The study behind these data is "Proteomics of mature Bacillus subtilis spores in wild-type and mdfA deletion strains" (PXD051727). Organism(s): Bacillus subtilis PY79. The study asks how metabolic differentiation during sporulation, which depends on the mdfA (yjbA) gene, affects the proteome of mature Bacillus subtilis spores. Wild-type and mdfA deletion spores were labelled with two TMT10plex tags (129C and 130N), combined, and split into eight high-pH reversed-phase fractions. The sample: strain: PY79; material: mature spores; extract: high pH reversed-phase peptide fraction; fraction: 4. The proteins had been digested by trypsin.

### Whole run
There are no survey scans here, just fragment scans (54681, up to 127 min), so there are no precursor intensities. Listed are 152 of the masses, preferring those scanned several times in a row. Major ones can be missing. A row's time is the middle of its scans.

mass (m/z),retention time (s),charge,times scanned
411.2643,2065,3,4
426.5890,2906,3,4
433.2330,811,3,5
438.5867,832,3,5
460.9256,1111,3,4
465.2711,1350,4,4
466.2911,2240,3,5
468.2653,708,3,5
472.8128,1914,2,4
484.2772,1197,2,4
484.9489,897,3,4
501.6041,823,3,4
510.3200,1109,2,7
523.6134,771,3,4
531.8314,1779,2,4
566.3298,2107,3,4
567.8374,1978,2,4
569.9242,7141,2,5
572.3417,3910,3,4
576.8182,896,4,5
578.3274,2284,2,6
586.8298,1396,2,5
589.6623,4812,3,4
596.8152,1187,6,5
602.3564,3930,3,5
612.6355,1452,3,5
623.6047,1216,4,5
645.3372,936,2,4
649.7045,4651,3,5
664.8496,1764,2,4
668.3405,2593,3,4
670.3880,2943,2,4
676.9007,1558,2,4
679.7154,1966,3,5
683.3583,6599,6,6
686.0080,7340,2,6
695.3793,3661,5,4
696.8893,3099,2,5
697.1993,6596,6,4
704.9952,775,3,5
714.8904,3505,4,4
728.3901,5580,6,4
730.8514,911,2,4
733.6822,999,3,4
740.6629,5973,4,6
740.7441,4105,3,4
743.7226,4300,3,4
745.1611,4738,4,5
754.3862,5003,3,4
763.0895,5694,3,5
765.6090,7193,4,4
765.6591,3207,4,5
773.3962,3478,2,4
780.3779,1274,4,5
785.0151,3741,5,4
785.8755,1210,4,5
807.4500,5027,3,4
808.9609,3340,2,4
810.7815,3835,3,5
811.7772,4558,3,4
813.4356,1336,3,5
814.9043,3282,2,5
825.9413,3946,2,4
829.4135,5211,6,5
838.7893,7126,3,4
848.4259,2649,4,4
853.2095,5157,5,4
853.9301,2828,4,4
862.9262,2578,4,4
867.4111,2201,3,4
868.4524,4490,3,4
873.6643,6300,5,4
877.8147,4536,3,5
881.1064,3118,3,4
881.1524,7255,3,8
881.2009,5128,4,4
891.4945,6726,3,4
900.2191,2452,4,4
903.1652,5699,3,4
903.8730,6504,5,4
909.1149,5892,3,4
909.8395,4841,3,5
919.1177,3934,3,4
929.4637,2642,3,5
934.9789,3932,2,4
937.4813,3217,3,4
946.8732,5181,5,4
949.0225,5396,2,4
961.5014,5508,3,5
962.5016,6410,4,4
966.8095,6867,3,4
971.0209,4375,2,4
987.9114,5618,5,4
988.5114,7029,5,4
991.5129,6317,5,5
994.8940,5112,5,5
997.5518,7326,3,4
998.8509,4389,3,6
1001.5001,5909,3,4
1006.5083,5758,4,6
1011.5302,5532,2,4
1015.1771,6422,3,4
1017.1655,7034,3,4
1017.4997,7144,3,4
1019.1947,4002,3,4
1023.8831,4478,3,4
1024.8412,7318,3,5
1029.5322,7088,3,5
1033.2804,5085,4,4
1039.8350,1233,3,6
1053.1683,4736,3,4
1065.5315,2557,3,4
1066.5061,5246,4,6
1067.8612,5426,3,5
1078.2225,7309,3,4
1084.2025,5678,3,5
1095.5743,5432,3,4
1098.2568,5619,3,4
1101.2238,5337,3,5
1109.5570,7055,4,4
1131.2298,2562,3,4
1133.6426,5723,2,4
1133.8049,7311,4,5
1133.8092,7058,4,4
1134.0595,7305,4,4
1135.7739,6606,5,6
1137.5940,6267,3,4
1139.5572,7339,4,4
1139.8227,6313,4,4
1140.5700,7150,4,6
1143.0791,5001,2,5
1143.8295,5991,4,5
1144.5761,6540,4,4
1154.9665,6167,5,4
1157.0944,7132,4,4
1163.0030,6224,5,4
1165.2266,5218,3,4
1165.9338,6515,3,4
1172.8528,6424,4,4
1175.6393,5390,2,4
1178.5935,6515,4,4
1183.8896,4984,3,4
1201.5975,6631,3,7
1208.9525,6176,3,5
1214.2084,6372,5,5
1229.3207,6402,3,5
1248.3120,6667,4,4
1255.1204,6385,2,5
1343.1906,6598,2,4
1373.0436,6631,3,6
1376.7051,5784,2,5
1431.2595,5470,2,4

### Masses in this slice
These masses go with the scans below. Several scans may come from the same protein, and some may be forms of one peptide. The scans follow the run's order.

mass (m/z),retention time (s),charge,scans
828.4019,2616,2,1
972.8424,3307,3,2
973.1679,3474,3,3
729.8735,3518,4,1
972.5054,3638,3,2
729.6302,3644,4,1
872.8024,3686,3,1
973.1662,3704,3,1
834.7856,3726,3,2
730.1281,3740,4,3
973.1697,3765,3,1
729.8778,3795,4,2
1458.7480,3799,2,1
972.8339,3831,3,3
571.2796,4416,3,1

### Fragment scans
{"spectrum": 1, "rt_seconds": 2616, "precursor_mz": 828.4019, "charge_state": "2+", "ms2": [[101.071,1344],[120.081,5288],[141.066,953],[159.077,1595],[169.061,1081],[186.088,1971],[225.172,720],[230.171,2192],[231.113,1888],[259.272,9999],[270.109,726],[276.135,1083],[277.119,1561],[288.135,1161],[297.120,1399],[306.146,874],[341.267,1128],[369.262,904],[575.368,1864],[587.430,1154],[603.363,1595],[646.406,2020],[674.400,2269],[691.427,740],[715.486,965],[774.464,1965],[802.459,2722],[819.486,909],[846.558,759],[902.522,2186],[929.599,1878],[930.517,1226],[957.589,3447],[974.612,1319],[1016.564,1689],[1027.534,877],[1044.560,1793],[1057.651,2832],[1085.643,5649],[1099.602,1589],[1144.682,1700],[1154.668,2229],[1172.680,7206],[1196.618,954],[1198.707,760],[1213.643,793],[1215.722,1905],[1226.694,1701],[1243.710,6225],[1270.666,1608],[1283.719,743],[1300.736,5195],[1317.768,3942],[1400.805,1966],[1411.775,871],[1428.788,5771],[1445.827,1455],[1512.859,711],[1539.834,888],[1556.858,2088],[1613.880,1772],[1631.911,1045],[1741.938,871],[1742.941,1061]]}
Peptide call: RLVSFAQQNM[+15.9949]GGGQF 0.85
Source protein: Small, acid-soluble spore protein A (sspA, P04831)
Ions assigned: imm Q 101.071 | imm F 120.081 | y2-18 276.135 | y2-17 277.119 | a3 341.267 | b3 369.262 | a5 575.368 | b5 603.363 | a6 646.406 | b6 674.400 | a7 774.464 | b7 802.459 | a8 902.522 | b8 930.517 | a9 1016.564 | b9-17 1027.534 | b9 1044.560

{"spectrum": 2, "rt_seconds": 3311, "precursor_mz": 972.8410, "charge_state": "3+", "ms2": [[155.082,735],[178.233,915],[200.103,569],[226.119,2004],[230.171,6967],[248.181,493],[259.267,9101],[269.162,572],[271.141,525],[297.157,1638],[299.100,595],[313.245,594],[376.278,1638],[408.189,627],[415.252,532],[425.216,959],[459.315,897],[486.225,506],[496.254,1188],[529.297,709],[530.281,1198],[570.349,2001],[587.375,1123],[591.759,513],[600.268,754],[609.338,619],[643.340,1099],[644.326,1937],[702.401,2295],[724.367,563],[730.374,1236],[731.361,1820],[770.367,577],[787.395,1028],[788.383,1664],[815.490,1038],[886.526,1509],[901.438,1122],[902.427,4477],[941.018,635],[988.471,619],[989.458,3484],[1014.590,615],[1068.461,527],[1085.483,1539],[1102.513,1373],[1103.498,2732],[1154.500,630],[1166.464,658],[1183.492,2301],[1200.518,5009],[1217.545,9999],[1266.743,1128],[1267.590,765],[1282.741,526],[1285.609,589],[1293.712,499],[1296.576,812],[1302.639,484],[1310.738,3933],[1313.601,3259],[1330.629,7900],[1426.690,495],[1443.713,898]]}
Peptide call: [+229.1629]-ANNN[+0.9840]SGNSNNLLVPGAAQAIDQM[+15.9949]K[+229.1629] 0.45 or [+229.1629]-ANN[+0.9840]NSGNSNNLLVPGAAQAIDQM[+15.9949]K[+229.1629] 0.40 or [+229.1629]-ANNNSGN[+0.9840]SNNLLVPGAAQAIDQM[+15.9949]K[+229.1629] 0.05
These differ only in where the modification sits.
Source protein: Small, acid-soluble spore protein A (sspA, P04831)
Ions assigned, taking the likeliest candidate: internal-PG 155.082 | internal-AQ 200.103 | internal-PGA 226.119 | intact tag 230.171 | internal-AAQ 271.141 | internal-PGAA 297.157 | y1 376.278 | b2 415.252 | internal-PGAAQ 425.216 | y2-64 459.315 | internal-PGAAQA 496.254 | b3 529.297 | y3-64 587.375 | b4 644.326 | y4-64 702.401 | b5 731.361 | b6-18 770.367 | b6 788.383 | y5-64 815.490 | y6-64 886.526 | b7 902.427 | b8 989.458 | y7-64 1014.590 | b9-18 1085.483 | b9 1103.498 | b10-17 1200.518 | b10 1217.545 | a11 1302.639 | y11-64 1310.738 | b11-17 1313.601 | b11 1330.629 | b12-17 1426.690 | b12 1443.713

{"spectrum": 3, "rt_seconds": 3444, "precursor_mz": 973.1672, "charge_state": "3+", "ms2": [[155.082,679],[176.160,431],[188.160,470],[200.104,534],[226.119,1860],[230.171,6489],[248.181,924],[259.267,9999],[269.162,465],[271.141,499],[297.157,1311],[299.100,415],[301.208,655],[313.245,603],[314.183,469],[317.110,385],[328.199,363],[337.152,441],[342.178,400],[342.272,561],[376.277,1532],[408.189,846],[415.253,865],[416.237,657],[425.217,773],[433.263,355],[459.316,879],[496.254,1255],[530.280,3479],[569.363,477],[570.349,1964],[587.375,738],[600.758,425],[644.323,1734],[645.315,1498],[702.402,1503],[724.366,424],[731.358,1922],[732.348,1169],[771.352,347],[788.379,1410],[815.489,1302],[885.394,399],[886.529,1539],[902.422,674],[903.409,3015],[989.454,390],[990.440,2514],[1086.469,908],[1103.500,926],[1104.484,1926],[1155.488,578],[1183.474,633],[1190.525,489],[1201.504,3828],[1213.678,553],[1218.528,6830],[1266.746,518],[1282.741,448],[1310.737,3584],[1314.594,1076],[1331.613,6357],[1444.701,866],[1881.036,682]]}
Peptide call: [+229.1629]-ANN[+0.9840]NSGN[+0.9840]SNNLLVPGAAQAIDQM[+15.9949]K[+229.1629] 0.40 or [+229.1629]-AN[+0.9840]NNSGN[+0.9840]SNNLLVPGAAQAIDQM[+15.9949]K[+229.1629] 0.40 or [+229.1629]-ANN[+0.9840]NSGNSN[+0.9840]NLLVPGAAQAIDQM[+15.9949]K[+229.1629] 0.05 or [+229.1629]-AN[+0.9840]NNSGNSN[+0.9840]NLLVPGAAQAIDQM[+15.9949]K[+229.1629] 0.05
These differ only in where the modification sits.
Source protein: Small, acid-soluble spore protein A (sspA, P04831)
Ions assigned, taking the likeliest candidate: internal-PG 155.082 | internal-AQ 200.104 | internal-PGA 226.119 | intact tag 230.171 | internal-AAQ 271.141 | internal-PGAA 297.157 | internal-N[+0.9840]NS-18 299.100 | b1 301.208 | internal-N[+0.9840]NS 317.110 | internal-NNL 342.178 | y1 376.277 | b2 415.253 | internal-PGAAQ 425.217 | y2-64 459.316 | internal-PGAAQA 496.254 | b3 530.280 | y3-64 587.375 | b4 644.323 | y4-64 702.402 | b5 731.358 | b6-17 771.352 | b6 788.379 | y5-64 815.489 | b7-18 885.394 | y6-64 886.529 | b7 903.409 | b8 990.440 | b9-18 1086.469 | b9 1104.484 | a10 1190.525 | b10-17 1201.504 | y10-64 1213.678 | b10 1218.528 | y11-64 1310.737 | b11-17 1314.594 | b11 1331.613 | b12 1444.701

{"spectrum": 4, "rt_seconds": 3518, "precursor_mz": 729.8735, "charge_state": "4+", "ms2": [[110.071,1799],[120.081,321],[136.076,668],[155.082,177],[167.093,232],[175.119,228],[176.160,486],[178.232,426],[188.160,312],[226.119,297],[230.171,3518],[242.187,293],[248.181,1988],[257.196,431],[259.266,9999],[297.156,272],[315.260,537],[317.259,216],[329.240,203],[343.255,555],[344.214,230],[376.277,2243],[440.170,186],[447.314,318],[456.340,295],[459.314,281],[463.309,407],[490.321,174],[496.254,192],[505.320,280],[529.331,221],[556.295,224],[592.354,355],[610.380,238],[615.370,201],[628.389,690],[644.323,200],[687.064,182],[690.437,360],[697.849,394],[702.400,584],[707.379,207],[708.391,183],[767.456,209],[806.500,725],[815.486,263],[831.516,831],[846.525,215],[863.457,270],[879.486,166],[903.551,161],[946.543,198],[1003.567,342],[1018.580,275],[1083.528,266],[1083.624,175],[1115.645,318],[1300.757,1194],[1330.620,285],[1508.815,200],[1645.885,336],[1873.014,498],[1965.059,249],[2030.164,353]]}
Peptide call: [+229.1629]-ANNN[+0.9840]SGNSNNLLVPGAAQAIDQM[+15.9949]K[+229.1629] 0.10 or [+229.1629]-ANN[+0.9840]NSGNSNNLLVPGAAQAIDQM[+15.9949]K[+229.1629] 0.10 or [+229.1629]-AN[+0.9840]NNSGNSNNLLVPGAAQAIDQM[+15.9949]K[+229.1629] 0.10
These differ only in where the modification sits.
Source protein: Small, acid-soluble spore protein A (sspA, P04831), if the peptide is right
Ions assigned, taking the likeliest candidate: intact tag 230.171 | y1 376.277 | y2-64 459.314 | b4 644.323 | y4-64 702.400 | y5-64 815.486 | y5 879.486 | b11 1330.620

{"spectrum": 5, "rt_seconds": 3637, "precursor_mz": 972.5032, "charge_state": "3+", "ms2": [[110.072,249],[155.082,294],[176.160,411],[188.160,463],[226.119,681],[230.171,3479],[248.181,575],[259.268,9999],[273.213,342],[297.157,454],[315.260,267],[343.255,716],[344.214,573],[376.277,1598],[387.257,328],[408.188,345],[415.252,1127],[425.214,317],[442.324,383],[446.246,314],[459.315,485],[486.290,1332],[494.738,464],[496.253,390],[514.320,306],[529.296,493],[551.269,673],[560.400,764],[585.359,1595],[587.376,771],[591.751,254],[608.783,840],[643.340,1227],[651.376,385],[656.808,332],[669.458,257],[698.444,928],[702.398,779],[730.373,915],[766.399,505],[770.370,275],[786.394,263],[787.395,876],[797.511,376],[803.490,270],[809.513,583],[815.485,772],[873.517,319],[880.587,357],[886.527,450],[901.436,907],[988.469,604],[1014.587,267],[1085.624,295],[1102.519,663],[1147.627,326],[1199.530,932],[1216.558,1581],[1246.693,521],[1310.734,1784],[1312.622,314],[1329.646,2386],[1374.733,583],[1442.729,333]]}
Peptide call: [+229.1629]-ANNNSGNSNNLLVPGAAQAIDQM[+15.9949]K[+229.1629] 0.98
Source protein: Small, acid-soluble spore protein A (sspA, P04831)
Ions assigned: internal-PGA 226.119 | intact tag 230.171 | a1 273.213 | internal-PGAA 297.157 | y1 376.277 | a2 387.257 | b2 415.252 | internal-PGAAQ 425.214 | y2-64 459.315 | internal-PGAAQA 496.253 | b3 529.296 | y3-64 587.376 | b4 643.340 | y3 651.376 | y4-64 702.398 | b5 730.373 | y4 766.399 | b6-17 770.370 | b6 787.395 | y5-64 815.485 | y6-64 886.527 | b7 901.436 | b8 988.469 | y7-64 1014.587 | y8-64 1085.624 | b9 1102.519 | b10-17 1199.530 | b10 1216.558 | y11-64 1310.734 | b11-17 1312.622 | b11 1329.646 | y11 1374.733 | b12 1442.729

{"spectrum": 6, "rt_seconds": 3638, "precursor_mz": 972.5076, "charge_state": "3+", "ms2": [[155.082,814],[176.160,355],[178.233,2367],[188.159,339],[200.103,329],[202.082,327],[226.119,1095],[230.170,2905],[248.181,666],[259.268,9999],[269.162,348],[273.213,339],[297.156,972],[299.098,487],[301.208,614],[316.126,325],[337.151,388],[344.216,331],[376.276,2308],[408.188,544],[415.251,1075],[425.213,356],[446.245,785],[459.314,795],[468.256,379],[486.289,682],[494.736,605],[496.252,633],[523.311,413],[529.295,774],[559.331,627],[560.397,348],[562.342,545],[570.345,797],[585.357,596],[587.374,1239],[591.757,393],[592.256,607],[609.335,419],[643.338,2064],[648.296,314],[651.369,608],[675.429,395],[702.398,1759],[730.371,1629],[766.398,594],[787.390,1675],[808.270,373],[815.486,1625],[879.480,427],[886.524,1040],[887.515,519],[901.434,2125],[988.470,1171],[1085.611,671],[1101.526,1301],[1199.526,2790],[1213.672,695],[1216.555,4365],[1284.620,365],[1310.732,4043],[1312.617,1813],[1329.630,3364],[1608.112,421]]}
Same precursor as scan 5 and at about the same time. Shared peaks include that scan's b6, b7, b8, b10, b11, y1, y3 and y4.
Peptide call: [+229.1629]-ANNNSGNSNNLLVPGAAQAIDQM[+15.9949]K[+229.1629] 0.99
Source protein: Small, acid-soluble spore protein A (sspA, P04831)
Ions assigned: internal-GAA 200.103 | internal-PGA 226.119 | intact tag 230.170 | a1 273.213 | internal-PGAA 297.156 | b1 301.208 | internal-NNS 316.126 | y1 376.276 | b2 415.251 | internal-PGAAQ 425.213 | y2-64 459.314 | internal-PGAAQA 496.252 | y2 523.311 | b3 529.295 | y3-64 587.374 | b4 643.338 | y3 651.369 | y4-64 702.398 | b5 730.371 | y4 766.398 | b6 787.390 | y5-64 815.486 | y5 879.480 | y6-64 886.524 | b7 901.434 | b8 988.470 | y8-64 1085.611 | b10-17 1199.526 | y10-64 1213.672 | b10 1216.555 | y11-64 1310.732 | b11-17 1312.617 | b11 1329.630

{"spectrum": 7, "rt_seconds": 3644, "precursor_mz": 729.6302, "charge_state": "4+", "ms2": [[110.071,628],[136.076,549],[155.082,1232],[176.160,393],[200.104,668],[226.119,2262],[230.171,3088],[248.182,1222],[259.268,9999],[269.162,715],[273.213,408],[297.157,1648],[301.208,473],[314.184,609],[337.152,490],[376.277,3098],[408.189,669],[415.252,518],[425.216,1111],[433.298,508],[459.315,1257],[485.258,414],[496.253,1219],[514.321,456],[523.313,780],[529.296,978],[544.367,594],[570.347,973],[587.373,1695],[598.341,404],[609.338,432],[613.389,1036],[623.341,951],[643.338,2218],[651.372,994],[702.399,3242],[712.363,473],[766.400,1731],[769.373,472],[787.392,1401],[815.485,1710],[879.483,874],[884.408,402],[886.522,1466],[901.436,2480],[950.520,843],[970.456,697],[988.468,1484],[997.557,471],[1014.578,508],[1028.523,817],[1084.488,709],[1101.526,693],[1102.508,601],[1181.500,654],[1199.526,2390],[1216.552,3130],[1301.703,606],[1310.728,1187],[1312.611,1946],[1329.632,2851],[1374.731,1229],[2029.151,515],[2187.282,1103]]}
The same neutral mass as scan 5, in a different charge state and at about the same time. Recurring here: scan 5's b8, b9, b10, b11, y1, y3, y4 and y11.
Peptide call: [+229.1629]-ANNNSGNSNNLLVPGAAQAIDQM[+15.9949]K[+229.1629] 0.99
Source protein: Small, acid-soluble spore protein A (sspA, P04831)
Ions assigned: internal-PG 155.082 | internal-AQ 200.104 | internal-PGA 226.119 | intact tag 230.171 | a1 273.213 | internal-PGAA 297.157 | b1 301.208 | y1 376.277 | b2 415.252 | internal-PGAAQ 425.216 | y2-64 459.315 | internal-PGAAQA 496.253 | y2 523.313 | b3 529.296 | y3-64 587.373 | b4 643.338 | y3 651.372 | y4-64 702.399 | b5-18 712.363 | y4 766.400 | b6 787.392 | y5-64 815.485 | y5 879.483 | b7-17 884.408 | y6-64 886.522 | b7 901.436 | y6 950.520 | b8-18 970.456 | b8 988.468 | y7-64 1014.578 | b9 1102.508 | b10-17 1199.526 | b10 1216.552 | y11-64 1310.728 | b11-17 1312.611 | b11 1329.632 | y11 1374.731
Apparently also in the isolation window: [+229.1629]-GNIVDGDQIM[+15.9949]YIC[+57.0215]SK[+229.1629], charge 3, m/z 729.71; its peaks: b3 514.321 | b4 613.389 | y3 623.341 | b8 1028.523

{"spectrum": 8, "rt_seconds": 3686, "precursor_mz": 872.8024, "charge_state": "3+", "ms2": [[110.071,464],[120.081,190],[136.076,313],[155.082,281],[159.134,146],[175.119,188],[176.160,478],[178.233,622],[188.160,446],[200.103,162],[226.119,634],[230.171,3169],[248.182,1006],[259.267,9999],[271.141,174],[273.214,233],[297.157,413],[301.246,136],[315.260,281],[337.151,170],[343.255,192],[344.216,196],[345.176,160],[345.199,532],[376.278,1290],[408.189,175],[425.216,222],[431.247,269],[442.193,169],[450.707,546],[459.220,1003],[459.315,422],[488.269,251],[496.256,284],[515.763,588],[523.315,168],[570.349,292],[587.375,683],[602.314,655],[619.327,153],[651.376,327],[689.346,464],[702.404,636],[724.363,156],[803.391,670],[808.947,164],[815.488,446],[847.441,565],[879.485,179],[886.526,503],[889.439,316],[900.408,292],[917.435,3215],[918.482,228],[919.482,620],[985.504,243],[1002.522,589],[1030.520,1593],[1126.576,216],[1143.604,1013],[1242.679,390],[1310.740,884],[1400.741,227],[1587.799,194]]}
Against scan 5, the neutral mass is about 299.10 Da lighter. Shared peaks include that scan's y1 and y3. Moved by the same mass: scan 5's b10 to 917.435 (b7 here), b11 to 1030.520 (b8 here), b12 to 1143.604 (b9 here).
Peptide call: [+229.1629]-NSGNSNNLLVPGAAQAIDQM[+15.9949]K[+229.1629] 0.99
Source protein: Small, acid-soluble spore protein A (sspA, P04831)
Ions assigned: internal-GAA 200.103 | internal-PGA 226.119 | intact tag 230.171 | internal-AAQ 271.141 | internal-PGAA 297.157 | b1 344.216 | y1 376.278 | internal-PGAAQ 425.216 | b2 431.247 | y2-64 459.315 | b3 488.269 | internal-PGAAQA 496.256 | y2 523.315 | y3-64 587.375 | b4 602.314 | y3 651.376 | b5 689.346 | y4-64 702.404 | b6 803.391 | y5-64 815.488 | y5 879.485 | y6-64 886.526 | a7 889.439 | b7-17 900.408 | b7 917.435 | a8 1002.522 | b8 1030.520 | b9-17 1126.576 | b9 1143.604 | b10 1242.679 | y11-64 1310.740

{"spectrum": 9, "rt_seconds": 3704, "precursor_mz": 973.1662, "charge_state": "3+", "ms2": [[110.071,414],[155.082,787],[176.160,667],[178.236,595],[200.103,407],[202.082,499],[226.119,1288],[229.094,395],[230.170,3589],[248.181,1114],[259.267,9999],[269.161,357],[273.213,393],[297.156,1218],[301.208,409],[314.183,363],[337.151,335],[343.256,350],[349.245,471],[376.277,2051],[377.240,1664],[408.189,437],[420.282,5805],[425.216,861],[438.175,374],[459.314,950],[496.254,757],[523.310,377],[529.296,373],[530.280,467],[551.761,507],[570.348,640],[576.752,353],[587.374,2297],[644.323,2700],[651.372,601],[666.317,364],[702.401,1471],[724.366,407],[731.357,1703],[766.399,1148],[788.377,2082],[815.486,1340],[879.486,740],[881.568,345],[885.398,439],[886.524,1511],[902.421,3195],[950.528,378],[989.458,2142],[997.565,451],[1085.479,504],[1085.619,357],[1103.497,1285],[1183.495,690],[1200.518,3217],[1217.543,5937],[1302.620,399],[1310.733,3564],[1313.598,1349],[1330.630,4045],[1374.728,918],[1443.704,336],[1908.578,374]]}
Peptide call: [+229.1629]-ANN[+0.9840]NSGNSNNLLVPGAAQAIDQM[+15.9949]K[+229.1629] selected as M+1 0.90
Source protein: Small, acid-soluble spore protein A (sspA, P04831)
Ions assigned: internal-PG 155.082 | internal-AQ 200.103 | internal-NS 202.082 | internal-PGA 226.119 | internal-NN 229.094 | intact tag 230.170 | a1 273.213 | internal-PGAA 297.156 | b1 301.208 | y1 376.277 | internal-PGAAQ 425.216 | y2-64 459.314 | internal-PGAAQA 496.254 | y2 523.310 | b3 530.280 | y3-64 587.374 | b4 644.323 | y3 651.372 | y4-64 702.401 | b5 731.357 | y4 766.399 | b6 788.377 | y5-64 815.486 | y5 879.486 | b7-17 885.398 | y6-64 886.524 | b7 902.421 | y6 950.528 | b8 989.458 | b9-18 1085.479 | y8-64 1085.619 | b9 1103.497 | b10-17 1200.518 | b10 1217.543 | y11-64 1310.733 | b11-17 1313.598 | b11 1330.630 | y11 1374.728 | b12 1443.704

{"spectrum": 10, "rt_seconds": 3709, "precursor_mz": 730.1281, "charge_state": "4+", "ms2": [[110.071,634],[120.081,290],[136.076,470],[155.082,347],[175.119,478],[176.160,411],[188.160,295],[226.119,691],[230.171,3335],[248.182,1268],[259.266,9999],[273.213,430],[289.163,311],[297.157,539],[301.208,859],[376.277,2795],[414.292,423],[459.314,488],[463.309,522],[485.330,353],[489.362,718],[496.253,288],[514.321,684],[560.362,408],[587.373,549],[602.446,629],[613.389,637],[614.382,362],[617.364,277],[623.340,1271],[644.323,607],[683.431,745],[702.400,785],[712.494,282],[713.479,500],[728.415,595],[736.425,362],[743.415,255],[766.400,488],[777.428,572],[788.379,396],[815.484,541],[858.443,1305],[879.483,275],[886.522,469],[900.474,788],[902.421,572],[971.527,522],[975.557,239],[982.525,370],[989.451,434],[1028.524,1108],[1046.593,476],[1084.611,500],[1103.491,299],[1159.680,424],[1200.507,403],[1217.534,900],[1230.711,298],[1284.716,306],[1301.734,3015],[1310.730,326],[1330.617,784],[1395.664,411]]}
Peptide call: [+229.1629]-AN[+0.9840]NNSGNSNNLLVPGAAQAIDQM[+15.9949]K[+229.1629] selected as M+1 0.85
Source protein: Small, acid-soluble spore protein A (sspA, P04831)
Ions assigned: intact tag 230.171 | a1 273.213 | b1 301.208 | y1 376.277 | y2-64 459.314 | y3-64 587.373 | b4 644.323 | y4-64 702.400 | y4 766.400 | b6 788.379 | y5-64 815.484 | y5 879.483 | y6-64 886.522 | b7 902.421 | b8 989.451 | b9 1103.491 | b10-17 1200.507 | b10 1217.534 | y11-64 1310.730 | b11 1330.617

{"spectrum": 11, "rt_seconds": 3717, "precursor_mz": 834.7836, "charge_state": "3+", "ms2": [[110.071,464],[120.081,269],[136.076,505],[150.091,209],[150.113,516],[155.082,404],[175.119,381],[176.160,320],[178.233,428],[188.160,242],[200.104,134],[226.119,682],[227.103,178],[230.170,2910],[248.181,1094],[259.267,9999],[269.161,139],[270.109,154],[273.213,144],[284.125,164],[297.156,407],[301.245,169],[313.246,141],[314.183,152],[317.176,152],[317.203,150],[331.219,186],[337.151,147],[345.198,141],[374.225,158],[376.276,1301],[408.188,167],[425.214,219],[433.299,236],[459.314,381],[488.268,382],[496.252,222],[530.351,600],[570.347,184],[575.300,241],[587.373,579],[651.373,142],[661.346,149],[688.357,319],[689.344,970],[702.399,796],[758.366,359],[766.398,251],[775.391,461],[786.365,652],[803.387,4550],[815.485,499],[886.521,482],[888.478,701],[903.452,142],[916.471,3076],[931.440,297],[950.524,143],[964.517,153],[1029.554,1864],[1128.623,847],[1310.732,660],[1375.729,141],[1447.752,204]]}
Against scan 8, this peptide measures about 114.06 Da lighter. Shared peaks include that scan's y1 and y3. Moved by the same mass: scan 8's b4 to 488.268 (b3 here), b5 to 575.300 (b4 here), b6 to 689.344 (b5 here), b7 to 803.387 (b6 here), b8 to 916.471 (b7 here).
Peptide call: [+229.1629]-SGNSNNLLVPGAAQAIDQM[+15.9949]K[+229.1629] 0.99
Source protein: Small, acid-soluble spore protein A (sspA, P04831)
Ions assigned: internal-GAA 200.104 | internal-PGA 226.119 | intact tag 230.170 | internal-PGAA 297.156 | b1 317.203 | b2 374.225 | y1 376.276 | internal-PGAAQ 425.214 | y2-64 459.314 | b3 488.268 | internal-PGAAQA 496.252 | b4 575.300 | y3-64 587.373 | y3 651.373 | a5 661.346 | b5 689.344 | y4-64 702.399 | y4 766.398 | a6 775.391 | b6-17 786.365 | b6 803.387 | y5-64 815.485 | y6-64 886.521 | a7 888.478 | b7 916.471 | y6 950.524 | b8 1029.554 | b9 1128.623 | y11-64 1310.732

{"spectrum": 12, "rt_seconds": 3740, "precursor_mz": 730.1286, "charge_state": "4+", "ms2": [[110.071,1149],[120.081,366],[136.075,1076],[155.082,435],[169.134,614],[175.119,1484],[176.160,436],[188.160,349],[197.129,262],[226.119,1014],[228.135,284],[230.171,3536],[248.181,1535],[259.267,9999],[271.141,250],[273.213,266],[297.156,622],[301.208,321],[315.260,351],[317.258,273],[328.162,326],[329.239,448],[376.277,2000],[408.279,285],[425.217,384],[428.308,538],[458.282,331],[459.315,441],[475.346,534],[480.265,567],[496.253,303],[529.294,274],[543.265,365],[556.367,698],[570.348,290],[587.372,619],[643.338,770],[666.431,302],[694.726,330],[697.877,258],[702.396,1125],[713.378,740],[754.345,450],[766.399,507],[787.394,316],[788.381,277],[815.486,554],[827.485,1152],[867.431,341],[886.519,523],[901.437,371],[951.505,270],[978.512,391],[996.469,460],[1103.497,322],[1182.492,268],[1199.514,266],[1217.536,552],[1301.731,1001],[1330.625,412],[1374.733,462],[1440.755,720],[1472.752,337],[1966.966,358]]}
Peptide call: [+229.1629]-ANNNSGNSN[+0.9840]NLLVPGAAQAIDQM[+15.9949]K[+229.1629] selected as M+1 0.90
Source protein: Small, acid-soluble spore protein A (sspA, P04831)
Ions assigned: intact tag 230.171 | a1 273.213 | b1 301.208 | y1 376.277 | y2-64 459.315 | b3 529.294 | y3-64 587.372 | b4 643.338 | y4-64 702.396 | y4 766.399 | b6 787.394 | y5-64 815.486 | y6-64 886.519 | b7 901.437 | b9 1103.497 | b10 1217.536 | b11 1330.625 | y11 1374.733 | b18 1966.966

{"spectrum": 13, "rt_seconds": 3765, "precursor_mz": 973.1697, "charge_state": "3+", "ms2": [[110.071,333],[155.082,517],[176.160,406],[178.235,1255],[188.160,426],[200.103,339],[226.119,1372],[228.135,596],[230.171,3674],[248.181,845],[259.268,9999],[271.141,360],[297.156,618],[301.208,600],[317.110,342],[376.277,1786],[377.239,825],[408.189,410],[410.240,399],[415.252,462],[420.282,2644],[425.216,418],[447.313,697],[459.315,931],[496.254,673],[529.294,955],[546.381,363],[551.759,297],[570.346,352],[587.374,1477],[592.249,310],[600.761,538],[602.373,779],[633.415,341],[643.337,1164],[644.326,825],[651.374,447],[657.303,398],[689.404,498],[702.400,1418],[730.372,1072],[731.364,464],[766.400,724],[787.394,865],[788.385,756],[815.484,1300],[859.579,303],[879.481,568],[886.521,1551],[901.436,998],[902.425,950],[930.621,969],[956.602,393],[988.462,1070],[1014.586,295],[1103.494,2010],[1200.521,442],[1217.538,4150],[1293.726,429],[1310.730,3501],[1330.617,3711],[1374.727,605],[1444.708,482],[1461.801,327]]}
Peptide call: [+229.1629]-ANNNSGNSN[+0.9840]NLLVPGAAQAIDQM[+15.9949]K[+229.1629] selected as M+1 0.70 or [+229.1629]-ANNNSGNSNN[+0.9840]LLVPGAAQAIDQM[+15.9949]K[+229.1629] selected as M+1 0.20
Source protein: Small, acid-soluble spore protein A (sspA, P04831)
Ions assigned, taking the likeliest candidate: internal-GAA 200.103 | internal-PGA 226.119 | intact tag 230.171 | internal-AAQ 271.141 | internal-PGAA 297.156 | b1 301.208 | internal-NSN[+0.9840] 317.110 | y1 376.277 | b2 415.252 | internal-PGAAQ 425.216 | y2-64 459.315 | internal-PGAAQA 496.254 | b3 529.294 | y3-64 587.374 | b4 643.337 | y3 651.374 | y4-64 702.400 | b5 730.372 | y4 766.400 | b6 787.394 | y5-64 815.484 | y5 879.481 | y6-64 886.521 | b7 901.436 | b8 988.462 | y7-64 1014.586 | b9 1103.494 | b10-17 1200.521 | b10 1217.538 | y11-64 1310.730 | b11 1330.617 | y11 1374.727

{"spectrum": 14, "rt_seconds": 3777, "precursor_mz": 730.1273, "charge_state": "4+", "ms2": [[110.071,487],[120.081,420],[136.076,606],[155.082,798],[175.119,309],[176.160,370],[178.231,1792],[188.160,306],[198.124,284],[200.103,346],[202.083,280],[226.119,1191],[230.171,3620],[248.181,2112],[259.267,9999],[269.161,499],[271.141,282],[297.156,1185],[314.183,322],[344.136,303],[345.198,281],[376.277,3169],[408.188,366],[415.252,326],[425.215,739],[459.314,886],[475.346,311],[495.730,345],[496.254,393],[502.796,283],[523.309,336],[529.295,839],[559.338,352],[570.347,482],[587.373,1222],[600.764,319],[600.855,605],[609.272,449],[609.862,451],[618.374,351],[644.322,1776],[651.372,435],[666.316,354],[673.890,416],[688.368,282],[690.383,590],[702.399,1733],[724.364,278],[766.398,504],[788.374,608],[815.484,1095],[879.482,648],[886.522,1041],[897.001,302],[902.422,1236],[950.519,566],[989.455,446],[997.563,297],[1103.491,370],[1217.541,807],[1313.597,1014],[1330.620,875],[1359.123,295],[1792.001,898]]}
Peptide call: [+229.1629]-ANNN[+0.9840]SGNSNNLLVPGAAQAIDQM[+15.9949]K[+229.1629] selected as M+1 0.85 or [+229.1629]-ANNN[+0.9840]SGNSNNLLVPGAAQ[+0.9840]AIDQM[+15.9949]K[+229.1629] 0.05
A deamidated peptide is hard to tell from a heavier isotope of the unmodified one.
Source protein: Small, acid-soluble spore protein A (sspA, P04831)
Ions assigned, taking the likeliest candidate: internal-GAA 200.103 | internal-PGA 226.119 | intact tag 230.171 | internal-AAQ 271.141 | internal-PGAA 297.156 | y1 376.277 | b2 415.252 | internal-PGAAQ 425.215 | y2-64 459.314 | internal-PGAAQA 496.254 | y2 523.309 | b3 529.295 | y3-64 587.373 | b4 644.322 | y3 651.372 | y4-64 702.399 | y4 766.398 | b6 788.374 | y5-64 815.484 | y5 879.482 | y6-64 886.522 | b7 902.422 | y6 950.519 | b8 989.455 | b9 1103.491 | b10 1217.541 | b11-17 1313.597 | b11 1330.620

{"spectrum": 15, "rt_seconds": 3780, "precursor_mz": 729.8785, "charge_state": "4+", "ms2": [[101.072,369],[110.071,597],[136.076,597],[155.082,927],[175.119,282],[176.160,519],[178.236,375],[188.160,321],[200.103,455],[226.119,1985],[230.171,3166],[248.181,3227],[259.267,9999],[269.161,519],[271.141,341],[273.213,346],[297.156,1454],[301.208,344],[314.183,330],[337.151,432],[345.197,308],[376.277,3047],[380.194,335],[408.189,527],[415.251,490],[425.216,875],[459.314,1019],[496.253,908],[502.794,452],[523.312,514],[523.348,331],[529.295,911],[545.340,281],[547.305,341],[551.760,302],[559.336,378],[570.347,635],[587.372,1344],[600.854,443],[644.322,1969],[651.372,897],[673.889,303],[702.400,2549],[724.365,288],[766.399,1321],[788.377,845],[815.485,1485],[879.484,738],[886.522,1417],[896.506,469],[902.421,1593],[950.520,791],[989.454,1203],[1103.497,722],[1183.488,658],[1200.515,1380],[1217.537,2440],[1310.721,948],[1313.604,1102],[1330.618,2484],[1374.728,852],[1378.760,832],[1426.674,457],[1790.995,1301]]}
Against scan 6, the neutral mass is about 0.98 Da heavier. Shared peaks include that scan's b1, b2, b3, y1, y2, y3, y4 and y5. Moved by the same mass: that scan's b4 to 644.322, b6 to 788.377, b7 to 902.421, b8 to 989.454, b10 to 1217.537.
Peptide call: [+229.1629]-ANNN[+0.9840]SGNSNNLLVPGAAQAIDQM[+15.9949]K[+229.1629] 0.95
Source protein: Small, acid-soluble spore protein A (sspA, P04831)
Ions assigned: imm Q 101.072 | internal-GAA 200.103 | internal-PGA 226.119 | intact tag 230.171 | internal-AAQ 271.141 | a1 273.213 | internal-PGAA 297.156 | b1 301.208 | y1 376.277 | b2 415.251 | internal-PGAAQ 425.216 | y2-64 459.314 | internal-PGAAQA 496.253 | y2 523.312 | b3 529.295 | y3-64 587.372 | b4 644.322 | y3 651.372 | y4-64 702.400 | y4 766.399 | b6 788.377 | y5-64 815.485 | y5 879.484 | y6-64 886.522 | b7 902.421 | y6 950.520 | b8 989.454 | b9 1103.497 | b10-17 1200.515 | b10 1217.537 | b11-17 1313.604 | b11 1330.618 | y11 1374.728 | b12-17 1426.674

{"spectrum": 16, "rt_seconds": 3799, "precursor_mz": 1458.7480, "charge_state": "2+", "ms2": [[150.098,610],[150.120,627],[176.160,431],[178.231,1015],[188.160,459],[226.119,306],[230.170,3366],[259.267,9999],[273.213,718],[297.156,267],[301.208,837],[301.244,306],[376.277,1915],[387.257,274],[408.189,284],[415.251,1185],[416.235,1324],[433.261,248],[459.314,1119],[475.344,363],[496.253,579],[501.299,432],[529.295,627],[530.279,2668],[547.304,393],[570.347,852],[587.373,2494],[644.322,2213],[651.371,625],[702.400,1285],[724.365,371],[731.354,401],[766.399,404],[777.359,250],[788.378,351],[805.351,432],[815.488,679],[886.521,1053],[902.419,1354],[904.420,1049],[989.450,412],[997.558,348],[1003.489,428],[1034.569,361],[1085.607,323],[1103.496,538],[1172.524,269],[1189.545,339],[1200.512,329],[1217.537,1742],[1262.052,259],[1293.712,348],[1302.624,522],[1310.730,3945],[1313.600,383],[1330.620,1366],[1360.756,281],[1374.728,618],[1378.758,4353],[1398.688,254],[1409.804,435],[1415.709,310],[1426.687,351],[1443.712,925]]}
Peptide call: [+229.1629]-AN[+0.9840]NNSGNSNNLLVPGAAQAIDQM[+15.9949]K[+229.1629] 0.40 or [+229.1629]-ANN[+0.9840]NSGNSNNLLVPGAAQAIDQM[+15.9949]K[+229.1629] 0.30 or [+229.1629]-ANNN[+0.9840]SGNSNNLLVPGAAQAIDQM[+15.9949]K[+229.1629] 0.25
These differ only in where the modification sits.
Source protein: Small, acid-soluble spore protein A (sspA, P04831)
Ions assigned, taking the likeliest candidate: internal-PGA 226.119 | intact tag 230.170 | a1 273.213 | internal-PGAA 297.156 | b1 301.208 | y1 376.277 | b2 416.235 | y2-64 459.314 | internal-PGAAQA 496.253 | b3 530.279 | y3-64 587.373 | b4 644.322 | y3 651.371 | y4-64 702.400 | b5 731.354 | y4 766.399 | b6 788.378 | y5-64 815.488 | y6-64 886.521 | b7 902.419 | b8 989.450 | b9 1103.496 | a10 1189.545 | b10-17 1200.512 | b10 1217.537 | a11 1302.624 | y11-64 1310.730 | b11-17 1313.600 | b11 1330.620 | y11 1374.728 | y12-64 1409.804 | a12 1415.709 | b12-17 1426.687 | b12 1443.712

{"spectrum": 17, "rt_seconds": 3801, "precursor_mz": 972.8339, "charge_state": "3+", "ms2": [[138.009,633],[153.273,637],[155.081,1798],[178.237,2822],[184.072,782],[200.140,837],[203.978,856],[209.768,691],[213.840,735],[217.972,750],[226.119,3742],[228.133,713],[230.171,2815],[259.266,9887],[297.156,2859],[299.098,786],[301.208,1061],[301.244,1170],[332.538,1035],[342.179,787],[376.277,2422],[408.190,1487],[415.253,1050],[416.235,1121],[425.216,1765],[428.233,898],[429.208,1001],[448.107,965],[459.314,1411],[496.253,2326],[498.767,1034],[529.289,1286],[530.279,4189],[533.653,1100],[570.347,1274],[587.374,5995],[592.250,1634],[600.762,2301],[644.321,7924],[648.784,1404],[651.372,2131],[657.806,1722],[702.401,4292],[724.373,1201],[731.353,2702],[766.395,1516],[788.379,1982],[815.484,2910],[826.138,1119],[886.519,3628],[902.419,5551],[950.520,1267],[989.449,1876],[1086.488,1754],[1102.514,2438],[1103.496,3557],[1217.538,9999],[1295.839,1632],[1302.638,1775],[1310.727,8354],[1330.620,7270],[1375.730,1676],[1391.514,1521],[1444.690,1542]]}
Same neutral mass as scan 15, at another charge and at about the same time. A modification may sit on another residue here, which would move the fragments between the two sites. The peaks in common include scan 15's b8, b9, b10, b11, y1, y3, y4 and y6.
Peptide call: [+229.1629]-AN[+0.9840]NNSGNSNNLLVPGAAQAIDQM[+15.9949]K[+229.1629] 0.50 or [+229.1629]-ANN[+0.9840]NSGNSNNLLVPGAAQAIDQM[+15.9949]K[+229.1629] 0.35 or [+229.1629]-ANNN[+0.9840]SGNSNNLLVPGAAQAIDQM[+15.9949]K[+229.1629] 0.10
These differ only in where the modification sits.
Source protein: Small, acid-soluble spore protein A (sspA, P04831)
Ions assigned, taking the likeliest candidate: internal-PGA 226.119 | intact tag 230.171 | internal-PGAA 297.156 | b1 301.208 | internal-NNL 342.179 | y1 376.277 | b2 416.235 | internal-PGAAQ 425.216 | internal-SNNL 429.208 | y2-64 459.314 | internal-PGAAQA 496.253 | b3 530.279 | y3-64 587.374 | b4 644.321 | y3 651.372 | y4-64 702.401 | b5 731.353 | y4 766.395 | b6 788.379 | y5-64 815.484 | y6-64 886.519 | b7 902.419 | y6 950.520 | b8 989.449 | b9 1103.496 | b10 1217.538 | y11-64 1310.727 | b11 1330.620

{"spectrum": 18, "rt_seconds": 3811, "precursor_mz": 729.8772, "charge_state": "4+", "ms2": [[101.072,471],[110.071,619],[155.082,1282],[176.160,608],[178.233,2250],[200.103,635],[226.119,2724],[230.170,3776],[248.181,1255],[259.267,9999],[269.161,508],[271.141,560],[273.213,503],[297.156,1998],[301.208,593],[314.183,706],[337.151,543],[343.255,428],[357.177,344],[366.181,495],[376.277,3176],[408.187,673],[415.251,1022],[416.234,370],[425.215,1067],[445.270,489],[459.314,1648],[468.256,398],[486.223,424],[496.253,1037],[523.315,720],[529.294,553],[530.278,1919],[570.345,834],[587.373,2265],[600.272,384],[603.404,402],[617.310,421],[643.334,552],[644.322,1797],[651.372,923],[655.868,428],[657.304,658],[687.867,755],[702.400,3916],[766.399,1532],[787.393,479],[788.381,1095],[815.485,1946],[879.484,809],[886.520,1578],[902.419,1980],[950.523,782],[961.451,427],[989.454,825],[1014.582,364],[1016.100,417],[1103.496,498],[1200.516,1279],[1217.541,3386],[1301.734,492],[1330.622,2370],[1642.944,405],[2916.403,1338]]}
The same precursor as scan 15. A modification may sit on another residue here, which would move the fragments between the two sites. Recurring here: that scan's b10, b11, y1, y2, y3, y4, y5 and y6.
Peptide call: [+229.1629]-ANN[+0.9840]NSGNSNNLLVPGAAQAIDQM[+15.9949]K[+229.1629] 0.55 or [+229.1629]-ANNN[+0.9840]SGNSNNLLVPGAAQAIDQM[+15.9949]K[+229.1629] 0.20 or [+229.1629]-AN[+0.9840]NNSGNSNNLLVPGAAQAIDQM[+15.9949]K[+229.1629] 0.20
These differ only in where the modification sits.
Source protein: Small, acid-soluble spore protein A (sspA, P04831)
Ions assigned, taking the likeliest candidate: imm Q 101.072 | internal-GAA 200.103 | internal-PGA 226.119 | intact tag 230.170 | internal-AAQ 271.141 | a1 273.213 | internal-PGAA 297.156 | b1 301.208 | internal-IDQ 357.177 | y1 376.277 | b2 415.251 | internal-PGAAQ 425.215 | y2-64 459.314 | internal-PGAAQA 496.253 | y2 523.315 | b3 530.278 | y3-64 587.373 | b4 644.322 | y3 651.372 | y11-64(2+) 655.868 | y11(2+) 687.867 | y4-64 702.400 | y4 766.399 | b6 788.381 | y5-64 815.485 | y5 879.484 | y6-64 886.520 | b7 902.419 | y6 950.523 | a8 961.451 | b8 989.454 | y7-64 1014.582 | b9 1103.496 | b10-17 1200.516 | b10 1217.541 | b11 1330.622

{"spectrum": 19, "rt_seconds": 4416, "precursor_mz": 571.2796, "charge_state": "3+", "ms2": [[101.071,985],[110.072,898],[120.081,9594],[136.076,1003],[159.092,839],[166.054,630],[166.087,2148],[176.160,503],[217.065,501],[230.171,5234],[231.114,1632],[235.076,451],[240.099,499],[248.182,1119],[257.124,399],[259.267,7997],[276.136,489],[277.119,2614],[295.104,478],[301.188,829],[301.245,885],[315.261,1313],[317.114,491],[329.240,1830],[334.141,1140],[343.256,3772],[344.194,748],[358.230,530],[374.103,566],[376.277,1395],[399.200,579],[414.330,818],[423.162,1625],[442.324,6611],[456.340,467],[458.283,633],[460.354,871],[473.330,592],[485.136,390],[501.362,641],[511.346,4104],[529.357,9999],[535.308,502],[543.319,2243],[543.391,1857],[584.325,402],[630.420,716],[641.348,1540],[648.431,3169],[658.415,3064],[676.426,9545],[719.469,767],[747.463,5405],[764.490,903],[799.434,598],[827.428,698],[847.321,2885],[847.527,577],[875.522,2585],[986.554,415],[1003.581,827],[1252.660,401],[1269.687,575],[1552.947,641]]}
Peptide call: [+229.1629]-LVSFAQQN[-17.0265]M[+15.9949]GGGQF 0.45 or [+229.1629]-LVSFAQQNM[+15.9949]GGGQ[-17.0265]F 0.10 or [+229.1629]-LVSFAQQ[-17.0265]NM[+15.9949]GGGQF 0.10
These differ only in where the modification sits.
Source protein: Small, acid-soluble spore protein A (sspA, P04831), if the peptide is right
Ions assigned, taking the likeliest candidate: imm Q 101.071 | imm F 120.081 | y1 166.087 | intact tag 230.171 | internal-QQ 257.124 | y2-18 276.136 | y2-17 277.119 | a1 315.261 | y3-17 334.141 | b1 343.256 | a2 414.330 | b2 442.324 | a3 501.362 | b3-18 511.346 | b3 529.357 | a4 648.431 | b4-18 658.415 | b4 676.426 | a5 719.469 | b5 747.463 | a6 847.527 | b6 875.522 | b7-17 986.554 | b7 1003.581

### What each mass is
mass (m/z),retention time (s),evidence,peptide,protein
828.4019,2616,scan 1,RLVSFAQQNM[+15.9949]GGGQF,sspA
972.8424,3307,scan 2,[+229.1629]-ANNN[+0.9840]SGNSNNLLVPGAAQAIDQM[+15.9949]K[+229.1629] (site uncertain),sspA
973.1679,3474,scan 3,[+229.1629]-ANN[+0.9840]NSGN[+0.9840]SNNLLVPGAAQAIDQM[+15.9949]K[+229.1629] (site uncertain),sspA
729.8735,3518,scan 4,[+229.1629]-ANNN[+0.9840]SGNSNNLLVPGAAQAIDQM[+15.9949]K[+229.1629] (only a guess),"sspA, if the peptide is right"
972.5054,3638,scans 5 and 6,[+229.1629]-ANNNSGNSNNLLVPGAAQAIDQM[+15.9949]K[+229.1629],sspA
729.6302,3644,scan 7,[+229.1629]-ANNNSGNSNNLLVPGAAQAIDQM[+15.9949]K[+229.1629],sspA
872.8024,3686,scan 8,[+229.1629]-NSGNSNNLLVPGAAQAIDQM[+15.9949]K[+229.1629],sspA
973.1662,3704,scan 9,[+229.1629]-ANN[+0.9840]NSGNSNNLLVPGAAQAIDQM[+15.9949]K[+229.1629] selected as M+1,sspA
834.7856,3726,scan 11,[+229.1629]-SGNSNNLLVPGAAQAIDQM[+15.9949]K[+229.1629],sspA
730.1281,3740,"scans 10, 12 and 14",[+229.1629]-ANNNSGNSN[+0.9840]NLLVPGAAQAIDQM[+15.9949]K[+229.1629] selected as M+1,sspA
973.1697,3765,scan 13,[+229.1629]-ANNNSGNSN[+0.9840]NLLVPGAAQAIDQM[+15.9949]K[+229.1629] selected as M+1 (uncertain),sspA
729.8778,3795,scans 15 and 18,[+229.1629]-ANNN[+0.9840]SGNSNNLLVPGAAQAIDQM[+15.9949]K[+229.1629],sspA
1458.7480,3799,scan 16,[+229.1629]-AN[+0.9840]NNSGNSNNLLVPGAAQAIDQM[+15.9949]K[+229.1629] (site uncertain),sspA
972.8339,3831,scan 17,[+229.1629]-AN[+0.9840]NNSGNSNNLLVPGAAQAIDQM[+15.9949]K[+229.1629] (site uncertain),sspA
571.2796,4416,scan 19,[+229.1629]-LVSFAQQN[-17.0265]M[+15.9949]GGGQF (only a guess),"sspA, if the peptide is right"

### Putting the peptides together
- Scans 1, 2, 3, 5, 6, 7, 8, 9, 10, 11, 12, 13, 14, 15, 16, 17 and 18: 4 peptides of Small, acid-soluble spore protein A (sspA, P04831). These scans cover residues 2-25 and 55-69 of its 69 residues. Scans 4 and 19 may belong here too.